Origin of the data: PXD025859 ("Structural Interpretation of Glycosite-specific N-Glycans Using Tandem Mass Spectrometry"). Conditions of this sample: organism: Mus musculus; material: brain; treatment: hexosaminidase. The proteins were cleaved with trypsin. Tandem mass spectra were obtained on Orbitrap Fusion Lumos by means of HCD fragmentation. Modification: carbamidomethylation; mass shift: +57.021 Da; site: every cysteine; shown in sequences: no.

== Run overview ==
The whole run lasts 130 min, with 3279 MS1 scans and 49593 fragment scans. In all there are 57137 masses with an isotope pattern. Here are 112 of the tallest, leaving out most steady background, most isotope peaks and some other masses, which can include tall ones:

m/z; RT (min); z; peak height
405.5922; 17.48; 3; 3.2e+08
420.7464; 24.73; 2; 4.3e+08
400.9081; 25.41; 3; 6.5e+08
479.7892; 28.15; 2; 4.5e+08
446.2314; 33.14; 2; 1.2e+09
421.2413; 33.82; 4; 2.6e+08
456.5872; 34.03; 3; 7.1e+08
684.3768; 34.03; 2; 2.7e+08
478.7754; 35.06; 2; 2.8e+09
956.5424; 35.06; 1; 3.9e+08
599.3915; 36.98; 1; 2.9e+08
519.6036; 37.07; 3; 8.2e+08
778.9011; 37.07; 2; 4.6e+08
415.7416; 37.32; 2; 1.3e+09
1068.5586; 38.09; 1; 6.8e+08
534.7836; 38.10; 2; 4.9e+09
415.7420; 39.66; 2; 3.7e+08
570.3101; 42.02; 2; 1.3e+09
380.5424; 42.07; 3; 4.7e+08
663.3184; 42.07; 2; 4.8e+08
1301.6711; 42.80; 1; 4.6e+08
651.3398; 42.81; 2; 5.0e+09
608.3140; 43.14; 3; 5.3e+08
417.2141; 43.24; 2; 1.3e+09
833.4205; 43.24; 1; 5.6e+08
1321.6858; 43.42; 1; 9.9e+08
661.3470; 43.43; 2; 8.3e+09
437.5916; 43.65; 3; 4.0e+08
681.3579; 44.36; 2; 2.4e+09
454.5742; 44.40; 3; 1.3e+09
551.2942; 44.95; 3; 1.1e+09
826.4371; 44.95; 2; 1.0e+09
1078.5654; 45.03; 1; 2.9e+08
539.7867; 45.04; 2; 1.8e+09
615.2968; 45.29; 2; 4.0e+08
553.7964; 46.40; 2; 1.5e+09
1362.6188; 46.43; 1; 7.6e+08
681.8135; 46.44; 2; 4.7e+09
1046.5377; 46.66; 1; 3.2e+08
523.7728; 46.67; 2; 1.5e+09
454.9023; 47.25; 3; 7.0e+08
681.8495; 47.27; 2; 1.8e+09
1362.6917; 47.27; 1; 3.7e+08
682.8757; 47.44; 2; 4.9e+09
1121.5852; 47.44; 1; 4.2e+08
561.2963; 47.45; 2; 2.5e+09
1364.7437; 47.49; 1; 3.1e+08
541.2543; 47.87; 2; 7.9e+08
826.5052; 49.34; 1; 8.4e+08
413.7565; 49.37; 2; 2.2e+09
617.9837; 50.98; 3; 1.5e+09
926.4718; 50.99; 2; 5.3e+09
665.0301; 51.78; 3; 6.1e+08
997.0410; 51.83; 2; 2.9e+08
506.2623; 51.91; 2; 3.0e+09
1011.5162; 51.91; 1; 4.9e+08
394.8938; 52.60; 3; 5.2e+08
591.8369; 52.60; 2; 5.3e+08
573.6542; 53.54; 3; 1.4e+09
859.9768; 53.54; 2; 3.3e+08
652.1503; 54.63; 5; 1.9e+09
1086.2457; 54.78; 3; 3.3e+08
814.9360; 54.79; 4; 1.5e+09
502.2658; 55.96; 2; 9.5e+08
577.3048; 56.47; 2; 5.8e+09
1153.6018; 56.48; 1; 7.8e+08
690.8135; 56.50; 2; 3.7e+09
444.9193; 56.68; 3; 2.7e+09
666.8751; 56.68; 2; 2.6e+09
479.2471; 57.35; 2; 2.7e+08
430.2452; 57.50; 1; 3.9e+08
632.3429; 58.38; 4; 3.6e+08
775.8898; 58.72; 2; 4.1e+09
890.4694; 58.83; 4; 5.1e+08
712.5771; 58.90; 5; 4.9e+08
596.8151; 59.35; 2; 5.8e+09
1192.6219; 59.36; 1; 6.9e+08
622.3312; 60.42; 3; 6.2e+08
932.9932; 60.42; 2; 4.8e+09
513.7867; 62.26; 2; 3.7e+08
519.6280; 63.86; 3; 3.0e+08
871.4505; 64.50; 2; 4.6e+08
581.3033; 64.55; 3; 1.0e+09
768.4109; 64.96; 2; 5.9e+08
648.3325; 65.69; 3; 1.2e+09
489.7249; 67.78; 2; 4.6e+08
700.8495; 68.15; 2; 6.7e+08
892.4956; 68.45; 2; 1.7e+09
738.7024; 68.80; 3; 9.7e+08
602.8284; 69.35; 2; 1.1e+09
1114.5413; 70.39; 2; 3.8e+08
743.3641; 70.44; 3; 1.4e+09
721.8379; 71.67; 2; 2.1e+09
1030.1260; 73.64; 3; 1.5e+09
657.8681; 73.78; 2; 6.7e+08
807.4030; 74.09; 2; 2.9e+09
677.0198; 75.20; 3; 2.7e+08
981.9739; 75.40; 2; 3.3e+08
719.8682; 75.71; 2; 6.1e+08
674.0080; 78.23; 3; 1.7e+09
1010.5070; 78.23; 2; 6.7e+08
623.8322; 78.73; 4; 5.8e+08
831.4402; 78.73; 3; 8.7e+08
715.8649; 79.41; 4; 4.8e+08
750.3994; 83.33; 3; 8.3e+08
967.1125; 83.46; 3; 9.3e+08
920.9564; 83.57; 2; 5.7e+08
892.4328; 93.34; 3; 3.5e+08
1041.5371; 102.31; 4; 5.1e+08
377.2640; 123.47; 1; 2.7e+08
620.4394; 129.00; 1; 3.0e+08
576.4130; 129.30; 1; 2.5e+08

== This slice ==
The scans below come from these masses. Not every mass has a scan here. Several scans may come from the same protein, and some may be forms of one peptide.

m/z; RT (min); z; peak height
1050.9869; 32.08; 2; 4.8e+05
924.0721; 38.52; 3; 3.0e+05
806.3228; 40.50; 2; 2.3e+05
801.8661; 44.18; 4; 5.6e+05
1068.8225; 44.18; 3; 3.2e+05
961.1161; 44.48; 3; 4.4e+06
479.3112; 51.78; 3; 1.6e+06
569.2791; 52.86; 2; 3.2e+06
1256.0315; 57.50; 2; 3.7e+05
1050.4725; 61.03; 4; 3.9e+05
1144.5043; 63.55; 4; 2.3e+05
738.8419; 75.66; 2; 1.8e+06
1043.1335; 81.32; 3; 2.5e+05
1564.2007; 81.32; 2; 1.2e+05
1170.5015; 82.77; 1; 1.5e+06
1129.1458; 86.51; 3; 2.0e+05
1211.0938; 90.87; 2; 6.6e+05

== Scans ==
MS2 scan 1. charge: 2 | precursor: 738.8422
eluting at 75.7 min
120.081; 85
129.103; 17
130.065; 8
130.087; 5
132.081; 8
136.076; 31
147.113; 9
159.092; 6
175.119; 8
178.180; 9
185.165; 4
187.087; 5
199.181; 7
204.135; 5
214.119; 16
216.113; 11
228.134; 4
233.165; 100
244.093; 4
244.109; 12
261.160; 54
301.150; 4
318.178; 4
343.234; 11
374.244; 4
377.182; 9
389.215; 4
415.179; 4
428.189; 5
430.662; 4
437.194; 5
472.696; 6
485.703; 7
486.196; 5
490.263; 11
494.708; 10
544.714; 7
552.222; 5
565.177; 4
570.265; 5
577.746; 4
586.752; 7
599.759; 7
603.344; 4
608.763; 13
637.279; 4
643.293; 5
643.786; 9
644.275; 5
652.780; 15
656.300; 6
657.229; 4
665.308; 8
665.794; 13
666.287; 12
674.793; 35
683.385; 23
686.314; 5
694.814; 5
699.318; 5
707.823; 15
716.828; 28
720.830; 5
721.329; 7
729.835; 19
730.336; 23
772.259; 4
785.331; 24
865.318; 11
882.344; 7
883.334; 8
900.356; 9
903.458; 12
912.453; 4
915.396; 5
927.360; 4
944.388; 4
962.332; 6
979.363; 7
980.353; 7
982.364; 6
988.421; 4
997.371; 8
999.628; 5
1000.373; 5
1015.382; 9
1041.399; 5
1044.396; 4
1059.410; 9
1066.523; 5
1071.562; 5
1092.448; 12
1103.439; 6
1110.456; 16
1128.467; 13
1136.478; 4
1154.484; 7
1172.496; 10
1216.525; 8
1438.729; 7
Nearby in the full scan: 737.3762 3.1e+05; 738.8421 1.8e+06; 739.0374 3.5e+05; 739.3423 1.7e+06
ID: KEEDDEELDLNK, probability 0.60
Fragment assignments: y2 261.16 | y11^2+ 674.79 | prec-NH3^2+ 730.34 | prec-H2O^2+ 729.84 | y1-H2O 129.10 | b11^2+ 665.79 | b10^2+ 608.76 | y11-NH3^2+ 666.29 | b8^2+ 494.71 | y1 147.11 | b10 1216.53 | b8-H2O^2+ 485.70 | b10-H2O^2+ 599.76 | b9 1103.44 | b9^2+ 552.22 | y1-NH3 130.09 | b8-NH3^2+ 486.20 | y3 374.24 | b8 988.42

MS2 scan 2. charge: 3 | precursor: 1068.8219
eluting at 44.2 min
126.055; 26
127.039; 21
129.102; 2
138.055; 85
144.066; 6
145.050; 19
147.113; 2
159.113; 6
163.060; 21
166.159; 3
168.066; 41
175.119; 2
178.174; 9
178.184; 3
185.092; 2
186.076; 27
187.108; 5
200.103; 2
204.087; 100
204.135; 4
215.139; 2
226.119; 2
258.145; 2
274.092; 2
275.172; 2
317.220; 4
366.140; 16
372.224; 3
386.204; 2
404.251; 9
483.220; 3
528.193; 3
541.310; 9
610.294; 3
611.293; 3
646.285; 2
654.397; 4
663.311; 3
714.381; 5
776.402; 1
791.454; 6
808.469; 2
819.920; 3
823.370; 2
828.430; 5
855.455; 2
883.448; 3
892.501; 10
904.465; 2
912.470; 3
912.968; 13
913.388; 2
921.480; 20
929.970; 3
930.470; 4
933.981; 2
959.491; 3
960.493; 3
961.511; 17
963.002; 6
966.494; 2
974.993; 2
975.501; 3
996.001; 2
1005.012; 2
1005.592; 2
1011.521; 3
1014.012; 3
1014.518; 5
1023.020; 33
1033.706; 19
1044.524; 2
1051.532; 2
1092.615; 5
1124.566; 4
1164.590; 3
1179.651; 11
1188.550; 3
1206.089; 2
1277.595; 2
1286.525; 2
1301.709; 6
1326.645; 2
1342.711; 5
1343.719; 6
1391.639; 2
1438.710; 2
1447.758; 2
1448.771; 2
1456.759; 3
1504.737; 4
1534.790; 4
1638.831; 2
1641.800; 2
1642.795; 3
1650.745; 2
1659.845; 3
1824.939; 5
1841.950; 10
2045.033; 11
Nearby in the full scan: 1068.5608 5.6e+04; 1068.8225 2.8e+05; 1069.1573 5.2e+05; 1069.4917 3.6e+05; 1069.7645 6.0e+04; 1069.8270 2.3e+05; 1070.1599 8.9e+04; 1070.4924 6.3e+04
ID: SVAQNYSSITHLHSIGK, glycosylated (about 1363 Da of glycan, composition uncertain), probability 0.90
Fragment assignments: oxonium HexNAc 204.09 | oxonium HexNAc fragment 138.06 | oxonium HexNAc-2H2O 168.07 | Y1^2+ 1023.02 | oxonium HexNAc-H2O 186.08 | Y0^2+ 921.48 | oxonium HexHexNAc 366.14 | Y1 2045.03 | y11 1179.65 | y8 892.50 | Y0 1841.95 | y4 404.25 | y5 541.31 | y3^2+ 159.11 | oxonium HexNAc fragment 144.07 | y7 791.45 | y12 iso1 1343.72 | b2 187.11 | y10 1092.62 | y12 1342.71 | y15^2+ 828.43 | y3 317.22 | y2 204.14 | Y2^2+ 1124.57 | y6 654.40 | oxonium Hex2HexNAc 528.19 | y13 1456.76 | b15^2+ 819.92 | b5-NH3 483.22 | b6 663.31 | b3 258.15 | internal AQ 200.10 | b4 386.20 | b13 1438.71 | y1-H2O 129.10 | b6-NH3 646.29 | b15 1638.83 | y1 147.11 | y9 1005.59 | internal IT 215.14

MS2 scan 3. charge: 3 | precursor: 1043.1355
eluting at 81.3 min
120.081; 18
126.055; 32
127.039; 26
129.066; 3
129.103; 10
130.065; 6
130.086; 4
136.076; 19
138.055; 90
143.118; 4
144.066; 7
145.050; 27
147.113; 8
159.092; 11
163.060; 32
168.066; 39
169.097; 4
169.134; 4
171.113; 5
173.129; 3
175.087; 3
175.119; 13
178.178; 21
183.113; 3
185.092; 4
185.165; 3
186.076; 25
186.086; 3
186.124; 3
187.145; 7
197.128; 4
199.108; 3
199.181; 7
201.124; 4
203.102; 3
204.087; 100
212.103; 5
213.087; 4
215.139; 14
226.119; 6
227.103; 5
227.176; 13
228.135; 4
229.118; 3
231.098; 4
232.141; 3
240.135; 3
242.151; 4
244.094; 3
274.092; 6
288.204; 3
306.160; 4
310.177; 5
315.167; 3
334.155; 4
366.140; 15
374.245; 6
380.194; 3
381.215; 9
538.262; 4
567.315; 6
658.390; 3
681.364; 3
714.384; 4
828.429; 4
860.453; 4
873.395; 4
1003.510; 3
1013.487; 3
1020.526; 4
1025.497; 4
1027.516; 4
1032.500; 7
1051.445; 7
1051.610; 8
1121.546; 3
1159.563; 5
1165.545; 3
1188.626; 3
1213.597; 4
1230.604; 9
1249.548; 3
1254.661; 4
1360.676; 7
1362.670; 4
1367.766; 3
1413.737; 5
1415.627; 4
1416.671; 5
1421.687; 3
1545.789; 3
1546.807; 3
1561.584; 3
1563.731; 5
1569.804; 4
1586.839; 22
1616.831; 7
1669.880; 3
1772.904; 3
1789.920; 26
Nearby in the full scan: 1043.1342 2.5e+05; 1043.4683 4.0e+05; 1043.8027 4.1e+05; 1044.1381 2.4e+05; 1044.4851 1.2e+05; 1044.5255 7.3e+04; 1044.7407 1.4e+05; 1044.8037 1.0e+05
ID: ILFWAQNFSVAYK carrying about 1541 Da of N-glycan of unsettled composition, probability 0.90
Fragment assignments: oxonium HexNAc 204.09 | oxonium HexNAc fragment 138.06 | oxonium HexNAc-2H2O 168.07 | Y1 1789.92 | oxonium HexNAc-H2O 186.08 | Y0 1586.84 | immonium Y 136.08 | immonium F 120.08 | oxonium HexHexNAc 366.14 | b2 227.18 | immonium W 159.09 | y1-H2O 129.10 | y3 381.22 | y1 147.11 | a2 199.18 | oxonium HexNAc fragment 144.07 | y11 1360.68 | b3 374.25 | y5 567.32 | y2 310.18 | internal VA 171.11 | y9 1027.52 | y7 828.43 | b8 1020.53 | y1-NH3 130.09 | y6 714.38 | y10 1213.60 | internal FW 334.16 | internal VA-CO 143.12 | internal FW-CO 306.16 | b10-H2O 1188.63 | b8-NH3 1003.51

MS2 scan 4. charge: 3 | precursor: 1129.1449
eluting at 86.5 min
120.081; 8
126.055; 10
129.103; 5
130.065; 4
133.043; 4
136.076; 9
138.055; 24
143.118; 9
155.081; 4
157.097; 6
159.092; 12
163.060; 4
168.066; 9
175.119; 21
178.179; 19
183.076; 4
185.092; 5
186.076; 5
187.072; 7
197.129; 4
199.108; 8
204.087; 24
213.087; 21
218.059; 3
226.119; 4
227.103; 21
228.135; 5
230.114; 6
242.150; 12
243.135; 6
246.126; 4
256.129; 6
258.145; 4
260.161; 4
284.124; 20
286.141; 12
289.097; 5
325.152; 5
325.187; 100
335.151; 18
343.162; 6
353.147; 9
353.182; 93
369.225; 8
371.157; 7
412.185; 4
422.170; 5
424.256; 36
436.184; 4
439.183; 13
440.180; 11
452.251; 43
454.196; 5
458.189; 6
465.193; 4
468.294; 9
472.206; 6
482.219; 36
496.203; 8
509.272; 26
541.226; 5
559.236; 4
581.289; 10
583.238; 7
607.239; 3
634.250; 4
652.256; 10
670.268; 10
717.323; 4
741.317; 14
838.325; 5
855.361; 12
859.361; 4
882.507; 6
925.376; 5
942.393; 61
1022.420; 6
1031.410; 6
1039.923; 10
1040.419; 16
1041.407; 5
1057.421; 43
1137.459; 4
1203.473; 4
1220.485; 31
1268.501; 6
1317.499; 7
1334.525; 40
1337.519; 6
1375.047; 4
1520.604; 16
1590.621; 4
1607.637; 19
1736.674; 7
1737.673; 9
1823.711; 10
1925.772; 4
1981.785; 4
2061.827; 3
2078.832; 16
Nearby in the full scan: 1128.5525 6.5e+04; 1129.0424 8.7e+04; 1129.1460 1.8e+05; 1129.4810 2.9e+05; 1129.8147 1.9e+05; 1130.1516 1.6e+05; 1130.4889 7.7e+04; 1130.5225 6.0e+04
ID: [Gln->pyro-Glu]-QAGLVGEPDPEGSSPGTSESWNYDSNCVFCR, probability 0.99
Fragment assignments: a4 325.19 | b4 353.18 | y7 942.39 | y8 1057.42 | b5 452.25 | y10 1334.53 | a5 424.26 | y3 482.22 | y9 1220.49 | b6 509.27 | internal EP 227.10 | internal PD 213.09 | y1 175.12 | internal GEP 284.12 | y12 1607.64 | y2 335.15 | y17^2+ iso1 1040.42 | y17 2078.83 | y11 1520.60 | y5 741.32 | internal EPDP 439.18 | y6 855.36 | internal VGE 286.14 | internal AGL 242.15 | immonium W 159.09 | y4 581.29 | y17^2+ 1039.92 | y14 1823.71 | immonium Y 136.08 | y13 iso1 1737.67 | internal EP-CO 199.11 | immonium F 120.08 | internal PDPEG 496.20 | y10-NH3 1317.50 | internal PEGS 371.16 | y13 1736.67 | internal PDPEGS 583.24 | internal GE 187.07 | internal PGT 256.13 | internal SPGT 343.16 | y22^2+ 1268.50 | y17-NH3^2+ 1031.41 | internal PEGSS 458.19 | internal VG 157.10 | internal PGTSE 472.21 | internal SP 185.09 | internal VG-CO 129.10 | y16 1981.79 | a2 155.08 | internal PGTSES 559.24 | y12-NH3 1590.62 | y3-NH3 465.19 | b2 183.08 | immonium C(cam) 133.04

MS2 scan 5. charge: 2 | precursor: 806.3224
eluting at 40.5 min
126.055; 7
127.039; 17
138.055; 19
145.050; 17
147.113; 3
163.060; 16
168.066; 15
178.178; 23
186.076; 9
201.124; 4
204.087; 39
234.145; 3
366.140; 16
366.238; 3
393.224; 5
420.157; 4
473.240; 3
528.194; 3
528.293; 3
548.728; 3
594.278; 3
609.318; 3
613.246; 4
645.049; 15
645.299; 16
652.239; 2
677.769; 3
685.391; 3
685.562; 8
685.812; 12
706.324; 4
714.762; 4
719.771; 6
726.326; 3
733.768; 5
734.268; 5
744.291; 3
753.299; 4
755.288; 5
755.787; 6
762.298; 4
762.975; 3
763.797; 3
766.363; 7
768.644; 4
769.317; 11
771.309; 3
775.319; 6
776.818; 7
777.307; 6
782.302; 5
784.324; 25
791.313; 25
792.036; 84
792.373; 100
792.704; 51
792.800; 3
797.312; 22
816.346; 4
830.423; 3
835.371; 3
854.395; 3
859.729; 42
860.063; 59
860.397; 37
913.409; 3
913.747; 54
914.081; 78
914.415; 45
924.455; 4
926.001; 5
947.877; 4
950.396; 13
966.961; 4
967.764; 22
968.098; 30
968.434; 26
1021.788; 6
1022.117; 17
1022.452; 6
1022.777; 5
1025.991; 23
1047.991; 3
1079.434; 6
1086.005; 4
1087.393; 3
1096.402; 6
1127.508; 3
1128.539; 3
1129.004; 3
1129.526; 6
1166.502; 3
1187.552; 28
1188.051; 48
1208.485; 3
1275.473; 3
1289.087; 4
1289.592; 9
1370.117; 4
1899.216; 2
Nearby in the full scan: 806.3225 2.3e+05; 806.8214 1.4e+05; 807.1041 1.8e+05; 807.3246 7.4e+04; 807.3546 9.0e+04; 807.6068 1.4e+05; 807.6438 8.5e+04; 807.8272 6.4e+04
ID: no confident match

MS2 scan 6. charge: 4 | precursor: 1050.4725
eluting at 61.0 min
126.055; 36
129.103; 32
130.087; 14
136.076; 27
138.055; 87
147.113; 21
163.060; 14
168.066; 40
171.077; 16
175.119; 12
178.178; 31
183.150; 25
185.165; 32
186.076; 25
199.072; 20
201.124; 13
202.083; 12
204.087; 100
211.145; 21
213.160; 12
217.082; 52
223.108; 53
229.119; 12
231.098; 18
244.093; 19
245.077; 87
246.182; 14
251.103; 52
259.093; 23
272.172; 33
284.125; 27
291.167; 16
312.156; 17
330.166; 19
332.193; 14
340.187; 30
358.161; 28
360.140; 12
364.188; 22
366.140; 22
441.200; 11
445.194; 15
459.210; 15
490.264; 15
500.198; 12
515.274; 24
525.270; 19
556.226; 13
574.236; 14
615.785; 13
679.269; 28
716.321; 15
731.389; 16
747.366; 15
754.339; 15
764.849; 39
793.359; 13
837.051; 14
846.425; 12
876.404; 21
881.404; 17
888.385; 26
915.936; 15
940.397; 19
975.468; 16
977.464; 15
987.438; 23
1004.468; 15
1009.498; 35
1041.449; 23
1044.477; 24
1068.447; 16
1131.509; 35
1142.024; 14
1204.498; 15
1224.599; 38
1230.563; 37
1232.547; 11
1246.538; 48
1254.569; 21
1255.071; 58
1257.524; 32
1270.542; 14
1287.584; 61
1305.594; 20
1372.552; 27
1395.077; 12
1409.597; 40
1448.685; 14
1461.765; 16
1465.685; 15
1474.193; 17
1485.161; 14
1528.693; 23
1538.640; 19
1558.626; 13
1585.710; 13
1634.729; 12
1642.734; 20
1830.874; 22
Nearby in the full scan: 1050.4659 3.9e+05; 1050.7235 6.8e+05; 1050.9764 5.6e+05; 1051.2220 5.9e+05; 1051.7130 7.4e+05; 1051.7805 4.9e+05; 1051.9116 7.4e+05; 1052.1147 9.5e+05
ID: DELTDLDQSNVTEETPEGEEHPVADTEN[Deamidated]KENEVEEVK, probability 0.85
Fragment assignments: b2 245.08 | y22^2+ 1255.07 | a2 217.08 | b11 1230.56 | y1-H2O 129.10 | b3 358.16 | internal PEGEEH 679.27 | internal PEG 284.13 | y16 1830.87 | y1 147.11 | y23^2+ 1305.59 | a3 330.17 | y8 975.47 | internal TDLD 445.19 | y16^2+ 915.94 | b4 459.21 | y12-NH3^2+ 716.32 | y26^2+ 1485.16 | y20^2+ 1142.02 | y12 1448.69 | y1-NH3 130.09 | b5 574.24 | y2 246.18 | y22^3+ 837.05 | b5-H2O 556.23 | internal TEE 360.14 | y7 846.43 | y14 1634.73 | b33^3+ 1232.55 | b4-H2O 441.20

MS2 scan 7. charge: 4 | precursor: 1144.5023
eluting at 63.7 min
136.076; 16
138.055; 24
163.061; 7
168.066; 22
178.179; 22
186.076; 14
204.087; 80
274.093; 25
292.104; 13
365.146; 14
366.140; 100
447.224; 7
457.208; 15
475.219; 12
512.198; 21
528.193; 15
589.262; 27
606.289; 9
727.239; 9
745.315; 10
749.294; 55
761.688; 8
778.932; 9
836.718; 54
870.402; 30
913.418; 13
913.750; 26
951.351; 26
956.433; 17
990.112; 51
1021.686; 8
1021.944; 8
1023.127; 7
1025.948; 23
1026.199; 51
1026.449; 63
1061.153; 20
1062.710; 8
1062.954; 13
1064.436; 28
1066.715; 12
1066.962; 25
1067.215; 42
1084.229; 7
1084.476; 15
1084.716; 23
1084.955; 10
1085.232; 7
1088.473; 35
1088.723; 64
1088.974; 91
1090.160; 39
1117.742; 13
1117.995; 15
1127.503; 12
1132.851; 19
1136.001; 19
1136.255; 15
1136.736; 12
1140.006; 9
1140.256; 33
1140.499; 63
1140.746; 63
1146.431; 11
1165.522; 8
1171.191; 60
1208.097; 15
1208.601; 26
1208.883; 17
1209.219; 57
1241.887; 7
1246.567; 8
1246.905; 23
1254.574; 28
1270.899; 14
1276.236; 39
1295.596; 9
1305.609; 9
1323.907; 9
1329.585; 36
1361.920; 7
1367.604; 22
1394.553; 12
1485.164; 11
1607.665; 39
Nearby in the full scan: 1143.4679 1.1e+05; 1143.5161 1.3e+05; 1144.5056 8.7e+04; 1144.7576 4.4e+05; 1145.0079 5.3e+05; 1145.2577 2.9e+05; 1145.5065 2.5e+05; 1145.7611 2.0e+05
ID: [Gln->pyro-Glu]-QISYNCSDLDQSNVTEETPEGEEHPVADTENKENEVEEVK, probability 0.90
Fragment assignments: y38^4+ iso2 1088.97 | y38^4+ iso1 1088.72 | prec-H2O^4+ iso3 1140.75 | prec-H2O^4+ iso2 1140.50 | y31^3+ 1171.19 | y32^3+ iso1 1209.22 | b6 749.29 | y22^3+ 836.72 | y26^3+ 990.11 | y37^4+ iso2 1067.22 | y34^3+ 1276.24 | b14 1607.67 | y29^3+ 1090.16 | y35^3+ 1329.59 | y38^4+ 1088.47 | prec-H2O^4+ iso1 1140.26 | y23^3+ 870.40 | b9 1064.44 | y22^2+ 1254.57 | b5 589.26 | b8 951.35 | y24^3+ iso1 913.75 | y37^4+ iso1 1066.96 | y36^3+ 1367.60 | y28^3+ 1061.15 | y30^3+ 1132.85 | y32^3+ 1208.88 | y25^3+ 956.43 | immonium Y 136.08 | b4-H2O 457.21 | internal SYN 365.15 | y24^3+ 913.42 | y37^4+ 1066.72 | b12 1394.55 | b4 475.22 | prec-H2O^4+ 1140.01 | a4 447.22 | y27^3+ 1023.13

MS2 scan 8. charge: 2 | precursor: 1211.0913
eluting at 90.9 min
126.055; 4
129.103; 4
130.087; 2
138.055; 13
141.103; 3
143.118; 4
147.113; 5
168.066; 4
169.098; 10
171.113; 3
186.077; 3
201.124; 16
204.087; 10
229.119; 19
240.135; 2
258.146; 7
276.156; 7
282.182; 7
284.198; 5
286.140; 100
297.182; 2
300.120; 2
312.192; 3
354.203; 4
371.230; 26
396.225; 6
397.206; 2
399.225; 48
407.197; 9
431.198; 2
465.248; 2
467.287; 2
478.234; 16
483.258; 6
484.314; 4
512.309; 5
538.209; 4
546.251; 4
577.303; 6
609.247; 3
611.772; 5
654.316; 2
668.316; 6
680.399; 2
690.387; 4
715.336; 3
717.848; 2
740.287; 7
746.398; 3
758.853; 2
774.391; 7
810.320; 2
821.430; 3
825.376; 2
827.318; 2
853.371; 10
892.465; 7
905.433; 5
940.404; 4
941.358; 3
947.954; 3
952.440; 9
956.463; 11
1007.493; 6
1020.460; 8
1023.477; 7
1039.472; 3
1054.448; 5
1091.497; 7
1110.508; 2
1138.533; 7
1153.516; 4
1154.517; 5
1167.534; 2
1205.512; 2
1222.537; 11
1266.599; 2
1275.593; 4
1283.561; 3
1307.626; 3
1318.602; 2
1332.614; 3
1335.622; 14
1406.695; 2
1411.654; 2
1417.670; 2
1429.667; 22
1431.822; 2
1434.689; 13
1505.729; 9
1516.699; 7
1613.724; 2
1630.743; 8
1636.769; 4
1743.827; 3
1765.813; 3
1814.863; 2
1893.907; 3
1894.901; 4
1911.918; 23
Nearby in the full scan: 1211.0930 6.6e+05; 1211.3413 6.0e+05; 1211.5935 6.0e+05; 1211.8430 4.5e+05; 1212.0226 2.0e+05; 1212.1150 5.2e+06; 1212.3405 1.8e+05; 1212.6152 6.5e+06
ID: no reliable match

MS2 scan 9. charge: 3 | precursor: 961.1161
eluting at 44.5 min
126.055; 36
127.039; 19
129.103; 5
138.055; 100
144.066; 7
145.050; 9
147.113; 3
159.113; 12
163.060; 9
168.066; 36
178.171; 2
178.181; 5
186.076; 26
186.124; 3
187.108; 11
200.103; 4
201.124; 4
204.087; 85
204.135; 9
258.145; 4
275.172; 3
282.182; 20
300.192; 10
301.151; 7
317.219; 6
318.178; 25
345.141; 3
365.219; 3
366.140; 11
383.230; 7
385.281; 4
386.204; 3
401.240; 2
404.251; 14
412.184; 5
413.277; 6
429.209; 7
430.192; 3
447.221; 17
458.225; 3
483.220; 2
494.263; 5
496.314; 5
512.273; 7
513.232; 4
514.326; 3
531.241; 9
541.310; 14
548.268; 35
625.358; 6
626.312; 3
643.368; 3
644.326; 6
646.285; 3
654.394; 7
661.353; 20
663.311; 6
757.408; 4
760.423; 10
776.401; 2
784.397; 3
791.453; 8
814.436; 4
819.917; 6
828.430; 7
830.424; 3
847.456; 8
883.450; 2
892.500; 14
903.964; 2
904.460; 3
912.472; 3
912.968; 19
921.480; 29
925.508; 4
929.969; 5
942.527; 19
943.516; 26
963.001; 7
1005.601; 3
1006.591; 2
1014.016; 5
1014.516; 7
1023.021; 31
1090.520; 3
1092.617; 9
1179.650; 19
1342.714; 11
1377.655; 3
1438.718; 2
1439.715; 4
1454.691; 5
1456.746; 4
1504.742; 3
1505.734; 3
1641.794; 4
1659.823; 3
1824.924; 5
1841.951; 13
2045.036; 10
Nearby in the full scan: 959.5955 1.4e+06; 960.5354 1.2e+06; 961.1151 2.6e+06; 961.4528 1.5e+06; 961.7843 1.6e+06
ID: SVAQNYSSITHLHSIGK, glycosylated (about 1038 Da of glycan, composition uncertain), taking the precursor as the M+1 isotope peak, probability 0.90
Fragment assignments: oxonium HexNAc fragment 138.06 | oxonium HexNAc 204.09 | oxonium HexNAc-2H2O 168.07 | Y1^2+ 1023.02 | Y0^2+ 921.48 | oxonium HexNAc-H2O 186.08 | y11 1179.65 | y8 892.50 | y4 404.25 | y5 541.31 | Y0 1841.95 | y3^2+ 159.11 | y12 1342.71 | b2 187.11 | oxonium HexHexNAc 366.14 | Y1 2045.04 | y3-NH3 300.19 | y2 204.14 | y10 1092.62 | y7 791.45 | oxonium HexNAc fragment 144.07 | y6 654.39 | y15^2+ 828.43 | y3 317.22 | b15^2+ 819.92 | b6 663.31 | y1-H2O 129.10 | b3 258.15 | y13 1456.75 | internal AQ 200.10 | internal SI 201.12 | b13 iso1 1439.72 | b4 386.20 | y14-NH3^2+ 784.40 | y1 147.11 | b6-NH3 646.29 | y2-H2O 186.12 | b13 1438.72 | b5-NH3 483.22

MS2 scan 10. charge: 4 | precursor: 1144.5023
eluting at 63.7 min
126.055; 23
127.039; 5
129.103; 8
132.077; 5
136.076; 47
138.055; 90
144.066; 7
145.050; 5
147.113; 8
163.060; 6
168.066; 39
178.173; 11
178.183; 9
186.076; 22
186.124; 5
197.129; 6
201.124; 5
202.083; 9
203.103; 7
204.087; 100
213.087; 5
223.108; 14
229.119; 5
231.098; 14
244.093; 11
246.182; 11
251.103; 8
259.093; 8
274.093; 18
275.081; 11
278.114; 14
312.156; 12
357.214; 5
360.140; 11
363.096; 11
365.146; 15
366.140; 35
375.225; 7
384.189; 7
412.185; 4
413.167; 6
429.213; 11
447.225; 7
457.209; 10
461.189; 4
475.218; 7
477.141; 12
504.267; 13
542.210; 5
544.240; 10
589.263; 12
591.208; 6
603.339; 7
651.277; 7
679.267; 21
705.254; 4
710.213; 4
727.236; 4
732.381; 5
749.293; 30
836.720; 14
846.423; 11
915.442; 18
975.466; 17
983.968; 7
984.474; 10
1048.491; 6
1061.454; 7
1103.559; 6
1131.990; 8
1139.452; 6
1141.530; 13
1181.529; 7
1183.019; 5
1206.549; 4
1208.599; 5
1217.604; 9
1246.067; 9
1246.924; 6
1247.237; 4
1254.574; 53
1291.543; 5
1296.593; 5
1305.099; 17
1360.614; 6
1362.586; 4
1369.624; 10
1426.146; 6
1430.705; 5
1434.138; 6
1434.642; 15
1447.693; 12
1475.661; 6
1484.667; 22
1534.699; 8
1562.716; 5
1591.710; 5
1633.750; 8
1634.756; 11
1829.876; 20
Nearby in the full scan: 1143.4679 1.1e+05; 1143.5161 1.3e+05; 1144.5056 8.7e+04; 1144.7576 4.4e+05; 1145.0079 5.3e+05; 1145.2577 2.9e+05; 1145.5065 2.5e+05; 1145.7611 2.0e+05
The same precursor as scan 7 and at about the same time. Recurring here: scan 7's b4, b5, b6, y22^2+ and y22^3+.
ID: [Gln->pyro-Glu]-QISYNCSDLDQSNVTEETPEGEEHPVADTENKENEVEEVK, probability 0.99
Fragment assignments: y22^2+ 1254.57 | immonium Y 136.08 | b6 749.29 | y26^2+ 1484.67 | internal PEGEEH 679.27 | y16 1829.88 | y16^2+ 915.44 | y23^2+ 1305.10 | y8 975.47 | internal SYN 365.15 | y25^2+ iso1 1434.64 | y22^3+ 836.72 | y20^2+ 1141.53 | y4 504.27 | b5 589.26 | y12 1447.69 | internal NCSD 477.14 | b3 312.16 | internal QSNV 429.21 | y14 iso1 1634.76 | y2 246.18 | internal TEE 360.14 | y7 846.42 | internal CSD 363.10 | y24^2+ 1369.62 | b4-H2O 457.21 | y17^2+ iso1 984.47 | y10 1217.60 | y22-NH3^2+ 1246.07 | y14 1633.75 | y1 147.11 | y1-H2O 129.10 | y17^2+ 983.97 | a4 447.23 | b4 475.22 | y5 603.34 | y3 375.23 | y25^2+ 1434.14 | y26-H2O^2+ 1475.66 | y18^2+ 1048.49 | internal PEGE 413.17 | y9 1103.56 | a2 197.13 | y24-H2O^2+ 1360.61 | internal PEGEE 542.21 | y6 732.38 | y13 1562.72 | y23-NH3^2+ 1296.59 | y3-H2O 357.21 | internal TEET 461.19 | y33^3+ 1247.24

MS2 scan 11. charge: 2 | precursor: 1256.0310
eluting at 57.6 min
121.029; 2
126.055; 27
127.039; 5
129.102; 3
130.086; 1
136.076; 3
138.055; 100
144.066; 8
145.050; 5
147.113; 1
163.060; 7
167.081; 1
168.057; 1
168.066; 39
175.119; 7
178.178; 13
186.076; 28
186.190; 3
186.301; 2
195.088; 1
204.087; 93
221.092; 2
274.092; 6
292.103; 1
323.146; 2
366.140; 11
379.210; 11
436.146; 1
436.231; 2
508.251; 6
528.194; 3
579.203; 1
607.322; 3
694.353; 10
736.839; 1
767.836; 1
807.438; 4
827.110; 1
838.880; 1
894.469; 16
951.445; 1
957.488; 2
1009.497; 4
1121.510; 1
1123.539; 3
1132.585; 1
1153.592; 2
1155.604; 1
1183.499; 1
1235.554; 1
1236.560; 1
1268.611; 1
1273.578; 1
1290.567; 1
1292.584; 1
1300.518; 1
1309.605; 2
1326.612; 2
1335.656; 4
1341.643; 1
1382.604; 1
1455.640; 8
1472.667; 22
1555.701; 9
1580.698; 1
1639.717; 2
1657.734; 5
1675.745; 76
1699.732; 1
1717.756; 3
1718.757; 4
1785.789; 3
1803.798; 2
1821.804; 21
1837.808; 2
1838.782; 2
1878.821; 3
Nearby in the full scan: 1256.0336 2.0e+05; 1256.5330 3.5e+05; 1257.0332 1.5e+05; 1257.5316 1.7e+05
ID: YGENDSLSVEGFR with an N-glycan of about 1038 Da, composition not settled, probability 0.90
Fragment assignments: oxonium HexNAc fragment 138.06 | oxonium HexNAc 204.09 | Y1 1675.75 | oxonium HexNAc-2H2O 168.07 | oxonium HexNAc-H2O 186.08 | Y0 1472.67 | Y1+Fuc 1821.80 | y8 894.47 | oxonium HexHexNAc 366.14 | y3 379.21 | y6 694.35 | oxonium HexNAc fragment 144.07 | y1 175.12 | y4 508.25 | y7 807.44 | y9 1009.50 | oxonium Hex2HexNAc 528.19 | Y2 1878.82 | y5 607.32 | immonium Y 136.08 | y10 1123.54 | y12 1309.61 | b2 221.09 | Y0^2+ 736.84 | y12-NH3 1292.58 | b5 579.20 | y11-NH3 iso1 1236.56 | y11-NH3 1235.55

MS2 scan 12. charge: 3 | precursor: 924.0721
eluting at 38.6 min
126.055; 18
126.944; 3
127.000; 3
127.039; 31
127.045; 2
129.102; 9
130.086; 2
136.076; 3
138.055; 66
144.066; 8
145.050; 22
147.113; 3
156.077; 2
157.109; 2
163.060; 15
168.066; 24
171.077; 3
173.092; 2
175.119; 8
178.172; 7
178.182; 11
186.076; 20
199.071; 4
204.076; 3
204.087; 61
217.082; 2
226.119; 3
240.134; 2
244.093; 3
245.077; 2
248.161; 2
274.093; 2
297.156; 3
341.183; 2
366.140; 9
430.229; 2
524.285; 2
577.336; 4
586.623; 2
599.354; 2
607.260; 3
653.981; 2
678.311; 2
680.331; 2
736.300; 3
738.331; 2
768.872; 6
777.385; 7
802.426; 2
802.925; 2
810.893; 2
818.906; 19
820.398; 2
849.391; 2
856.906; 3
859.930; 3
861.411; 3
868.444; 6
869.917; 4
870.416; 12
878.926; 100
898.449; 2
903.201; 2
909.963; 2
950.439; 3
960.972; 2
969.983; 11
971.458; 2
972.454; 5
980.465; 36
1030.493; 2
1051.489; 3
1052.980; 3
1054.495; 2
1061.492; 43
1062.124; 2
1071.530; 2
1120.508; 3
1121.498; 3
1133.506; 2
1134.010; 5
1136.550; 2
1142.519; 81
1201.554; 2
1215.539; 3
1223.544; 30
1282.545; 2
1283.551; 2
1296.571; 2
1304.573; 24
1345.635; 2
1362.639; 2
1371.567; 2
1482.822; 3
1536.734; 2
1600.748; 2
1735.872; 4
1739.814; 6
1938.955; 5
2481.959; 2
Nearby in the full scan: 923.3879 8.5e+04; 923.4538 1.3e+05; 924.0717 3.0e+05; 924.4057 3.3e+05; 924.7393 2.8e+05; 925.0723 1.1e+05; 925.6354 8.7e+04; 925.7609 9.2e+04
ID: RFN[Glycan:HexNAc2Hex5]HTCLTFTTR, probability 0.90
Fragment assignments: Y1^2+ 878.93 | Y4^2+ 1142.52 | oxonium HexNAc fragment 138.06 | oxonium HexNAc 204.09 | Y3^2+ 1061.49 | Y2^2+ 980.47 | Y5^2+ 1223.54 | oxonium HexNAc-2H2O 168.07 | oxonium HexNAc-H2O 186.08 | oxonium HexHexNAc 366.14 | oxonium HexNAc fragment 144.07 | y1 175.12 | Y0^2+ 777.39 | y1-H2O 157.11 | y9 1136.55 | b8 1030.49 | b11-NH3 1362.64 | y7 898.45 | Y2^3+ 653.98 | y4 524.29

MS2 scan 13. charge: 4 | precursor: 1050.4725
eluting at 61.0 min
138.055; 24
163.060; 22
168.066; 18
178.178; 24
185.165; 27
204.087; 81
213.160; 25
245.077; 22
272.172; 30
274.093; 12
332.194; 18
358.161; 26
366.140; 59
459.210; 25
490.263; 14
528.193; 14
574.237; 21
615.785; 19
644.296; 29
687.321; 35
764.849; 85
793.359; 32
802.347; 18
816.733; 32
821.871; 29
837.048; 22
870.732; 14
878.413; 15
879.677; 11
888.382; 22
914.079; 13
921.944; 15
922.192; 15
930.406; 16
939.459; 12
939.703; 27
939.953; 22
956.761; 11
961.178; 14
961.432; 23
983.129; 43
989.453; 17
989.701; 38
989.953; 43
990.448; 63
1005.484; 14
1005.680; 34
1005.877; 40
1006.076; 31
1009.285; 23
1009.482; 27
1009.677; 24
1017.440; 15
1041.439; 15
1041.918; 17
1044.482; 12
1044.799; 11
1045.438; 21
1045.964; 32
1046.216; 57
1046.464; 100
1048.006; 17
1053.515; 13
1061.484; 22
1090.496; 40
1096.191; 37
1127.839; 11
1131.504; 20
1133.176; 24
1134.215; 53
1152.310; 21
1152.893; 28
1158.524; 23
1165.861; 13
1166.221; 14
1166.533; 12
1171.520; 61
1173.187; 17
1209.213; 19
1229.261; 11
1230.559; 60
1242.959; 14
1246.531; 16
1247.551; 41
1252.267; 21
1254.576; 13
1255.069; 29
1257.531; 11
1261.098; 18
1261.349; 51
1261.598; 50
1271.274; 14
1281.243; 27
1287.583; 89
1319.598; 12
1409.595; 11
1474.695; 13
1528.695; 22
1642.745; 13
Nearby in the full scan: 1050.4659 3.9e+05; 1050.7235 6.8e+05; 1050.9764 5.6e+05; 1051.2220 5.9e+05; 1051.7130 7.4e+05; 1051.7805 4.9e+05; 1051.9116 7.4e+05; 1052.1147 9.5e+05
ID: DELTDLDQSNVTEETPEGEEHPVADTENKENEVEEVK picked at isotope +1, probability 0.35; or DELTDLDQSNVTEETPEGEEHPVADTEN[Deamidated]KENEVEEVK, probability 0.15; or DELTDLDQSNVTEETPEGEEHPVADTENKEN[Deamidated]EVEEVK, probability 0.15; or DELTDLDQSN[Deamidated]VTEETPEGEEHPVADTENKENEVEEVK, probability 0.05
Fragment assignments (first sequence): prec-NH3^4+ iso2 1046.46 | b11 1230.56 | prec-NH3^4+ iso1 1046.22 | b6 687.32 | prec-NH3^4+ 1045.96 | y22^2+ iso1 1255.07 | b3 358.16 | b4 459.21 | b2 245.08 | b5 574.24 | b7 802.35 | b8 930.41 | b9 1017.44 | y22^2+ 1254.58

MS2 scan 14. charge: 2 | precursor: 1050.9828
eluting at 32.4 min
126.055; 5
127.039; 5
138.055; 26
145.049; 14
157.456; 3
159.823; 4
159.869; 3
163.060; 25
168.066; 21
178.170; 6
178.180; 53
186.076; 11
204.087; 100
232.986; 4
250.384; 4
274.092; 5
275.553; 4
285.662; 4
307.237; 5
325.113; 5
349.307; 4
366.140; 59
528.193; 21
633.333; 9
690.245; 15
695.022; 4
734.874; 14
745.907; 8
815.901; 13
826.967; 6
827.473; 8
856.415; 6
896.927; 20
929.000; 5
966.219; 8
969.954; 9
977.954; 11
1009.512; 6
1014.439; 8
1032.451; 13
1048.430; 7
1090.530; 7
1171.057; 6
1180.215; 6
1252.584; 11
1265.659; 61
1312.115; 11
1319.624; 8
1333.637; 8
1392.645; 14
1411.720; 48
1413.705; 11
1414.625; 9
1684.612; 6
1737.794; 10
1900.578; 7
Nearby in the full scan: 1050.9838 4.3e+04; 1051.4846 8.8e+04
ID: unassigned

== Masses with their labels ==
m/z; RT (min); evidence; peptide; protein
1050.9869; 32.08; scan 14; unassigned; -
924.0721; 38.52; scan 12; RFN[Glycan:HexNAc2Hex5]HTCLTFTTR; Elfn2
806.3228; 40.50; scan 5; unassigned; -
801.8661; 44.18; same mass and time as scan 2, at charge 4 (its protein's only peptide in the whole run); SVAQNYSSITHLHSIGK carrying about 1363 Da of N-glycan of unsettled composition; Cpm (rests on one peptide)
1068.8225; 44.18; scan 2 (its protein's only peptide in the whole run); SVAQNYSSITHLHSIGK with an N-glycan of about 1363 Da, composition not settled; Cpm (rests on one peptide)
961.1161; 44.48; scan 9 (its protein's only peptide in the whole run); SVAQNYSSITHLHSIGK carrying about 1038 Da of N-glycan of unsettled composition, taking the precursor as the M+1 isotope peak; Cpm (rests on one peptide)
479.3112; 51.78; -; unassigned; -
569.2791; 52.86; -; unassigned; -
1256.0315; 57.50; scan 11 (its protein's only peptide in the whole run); YGENDSLSVEGFR with an N-glycan of about 1038 Da, composition not settled; Slc39a6 (rests on one peptide)
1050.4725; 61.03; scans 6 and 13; DELTDLDQSNVTEETPEGEEHPVADTEN[Deamidated]KENEVEEVK; a variant or close relative of Serbp1
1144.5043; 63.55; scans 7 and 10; [Gln->pyro-Glu]-QISYNCSDLDQSNVTEETPEGEEHPVADTENKENEVEEVK; Serbp1
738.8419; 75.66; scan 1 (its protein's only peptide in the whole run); KEEDDEELDLNK (uncertain); WAPL, if the peptide is right (rests on one peptide)
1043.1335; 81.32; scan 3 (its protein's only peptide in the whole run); ILFWAQNFSVAYK plus an N-glycan near 1541 Da; its composition is open; Atp6ap1 (rests on one peptide)
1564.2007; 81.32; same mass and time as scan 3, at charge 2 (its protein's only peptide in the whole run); ILFWAQNFSVAYK with an N-glycan of about 1541 Da, composition not settled; Atp6ap1 (rests on one peptide)
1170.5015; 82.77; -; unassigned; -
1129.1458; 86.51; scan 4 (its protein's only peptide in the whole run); [Gln->pyro-Glu]-QAGLVGEPDPEGSSPGTSESWNYDSNCVFCR; Hint3 (rests on one peptide)
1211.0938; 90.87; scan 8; unassigned; -

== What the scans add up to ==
- Scans 6, 7 and 10: 2 peptides of SERPINE1 mRNA-binding protein 1 (Serbp1, Q9CY58) or of its close relatives. Scan 13 may belong here too.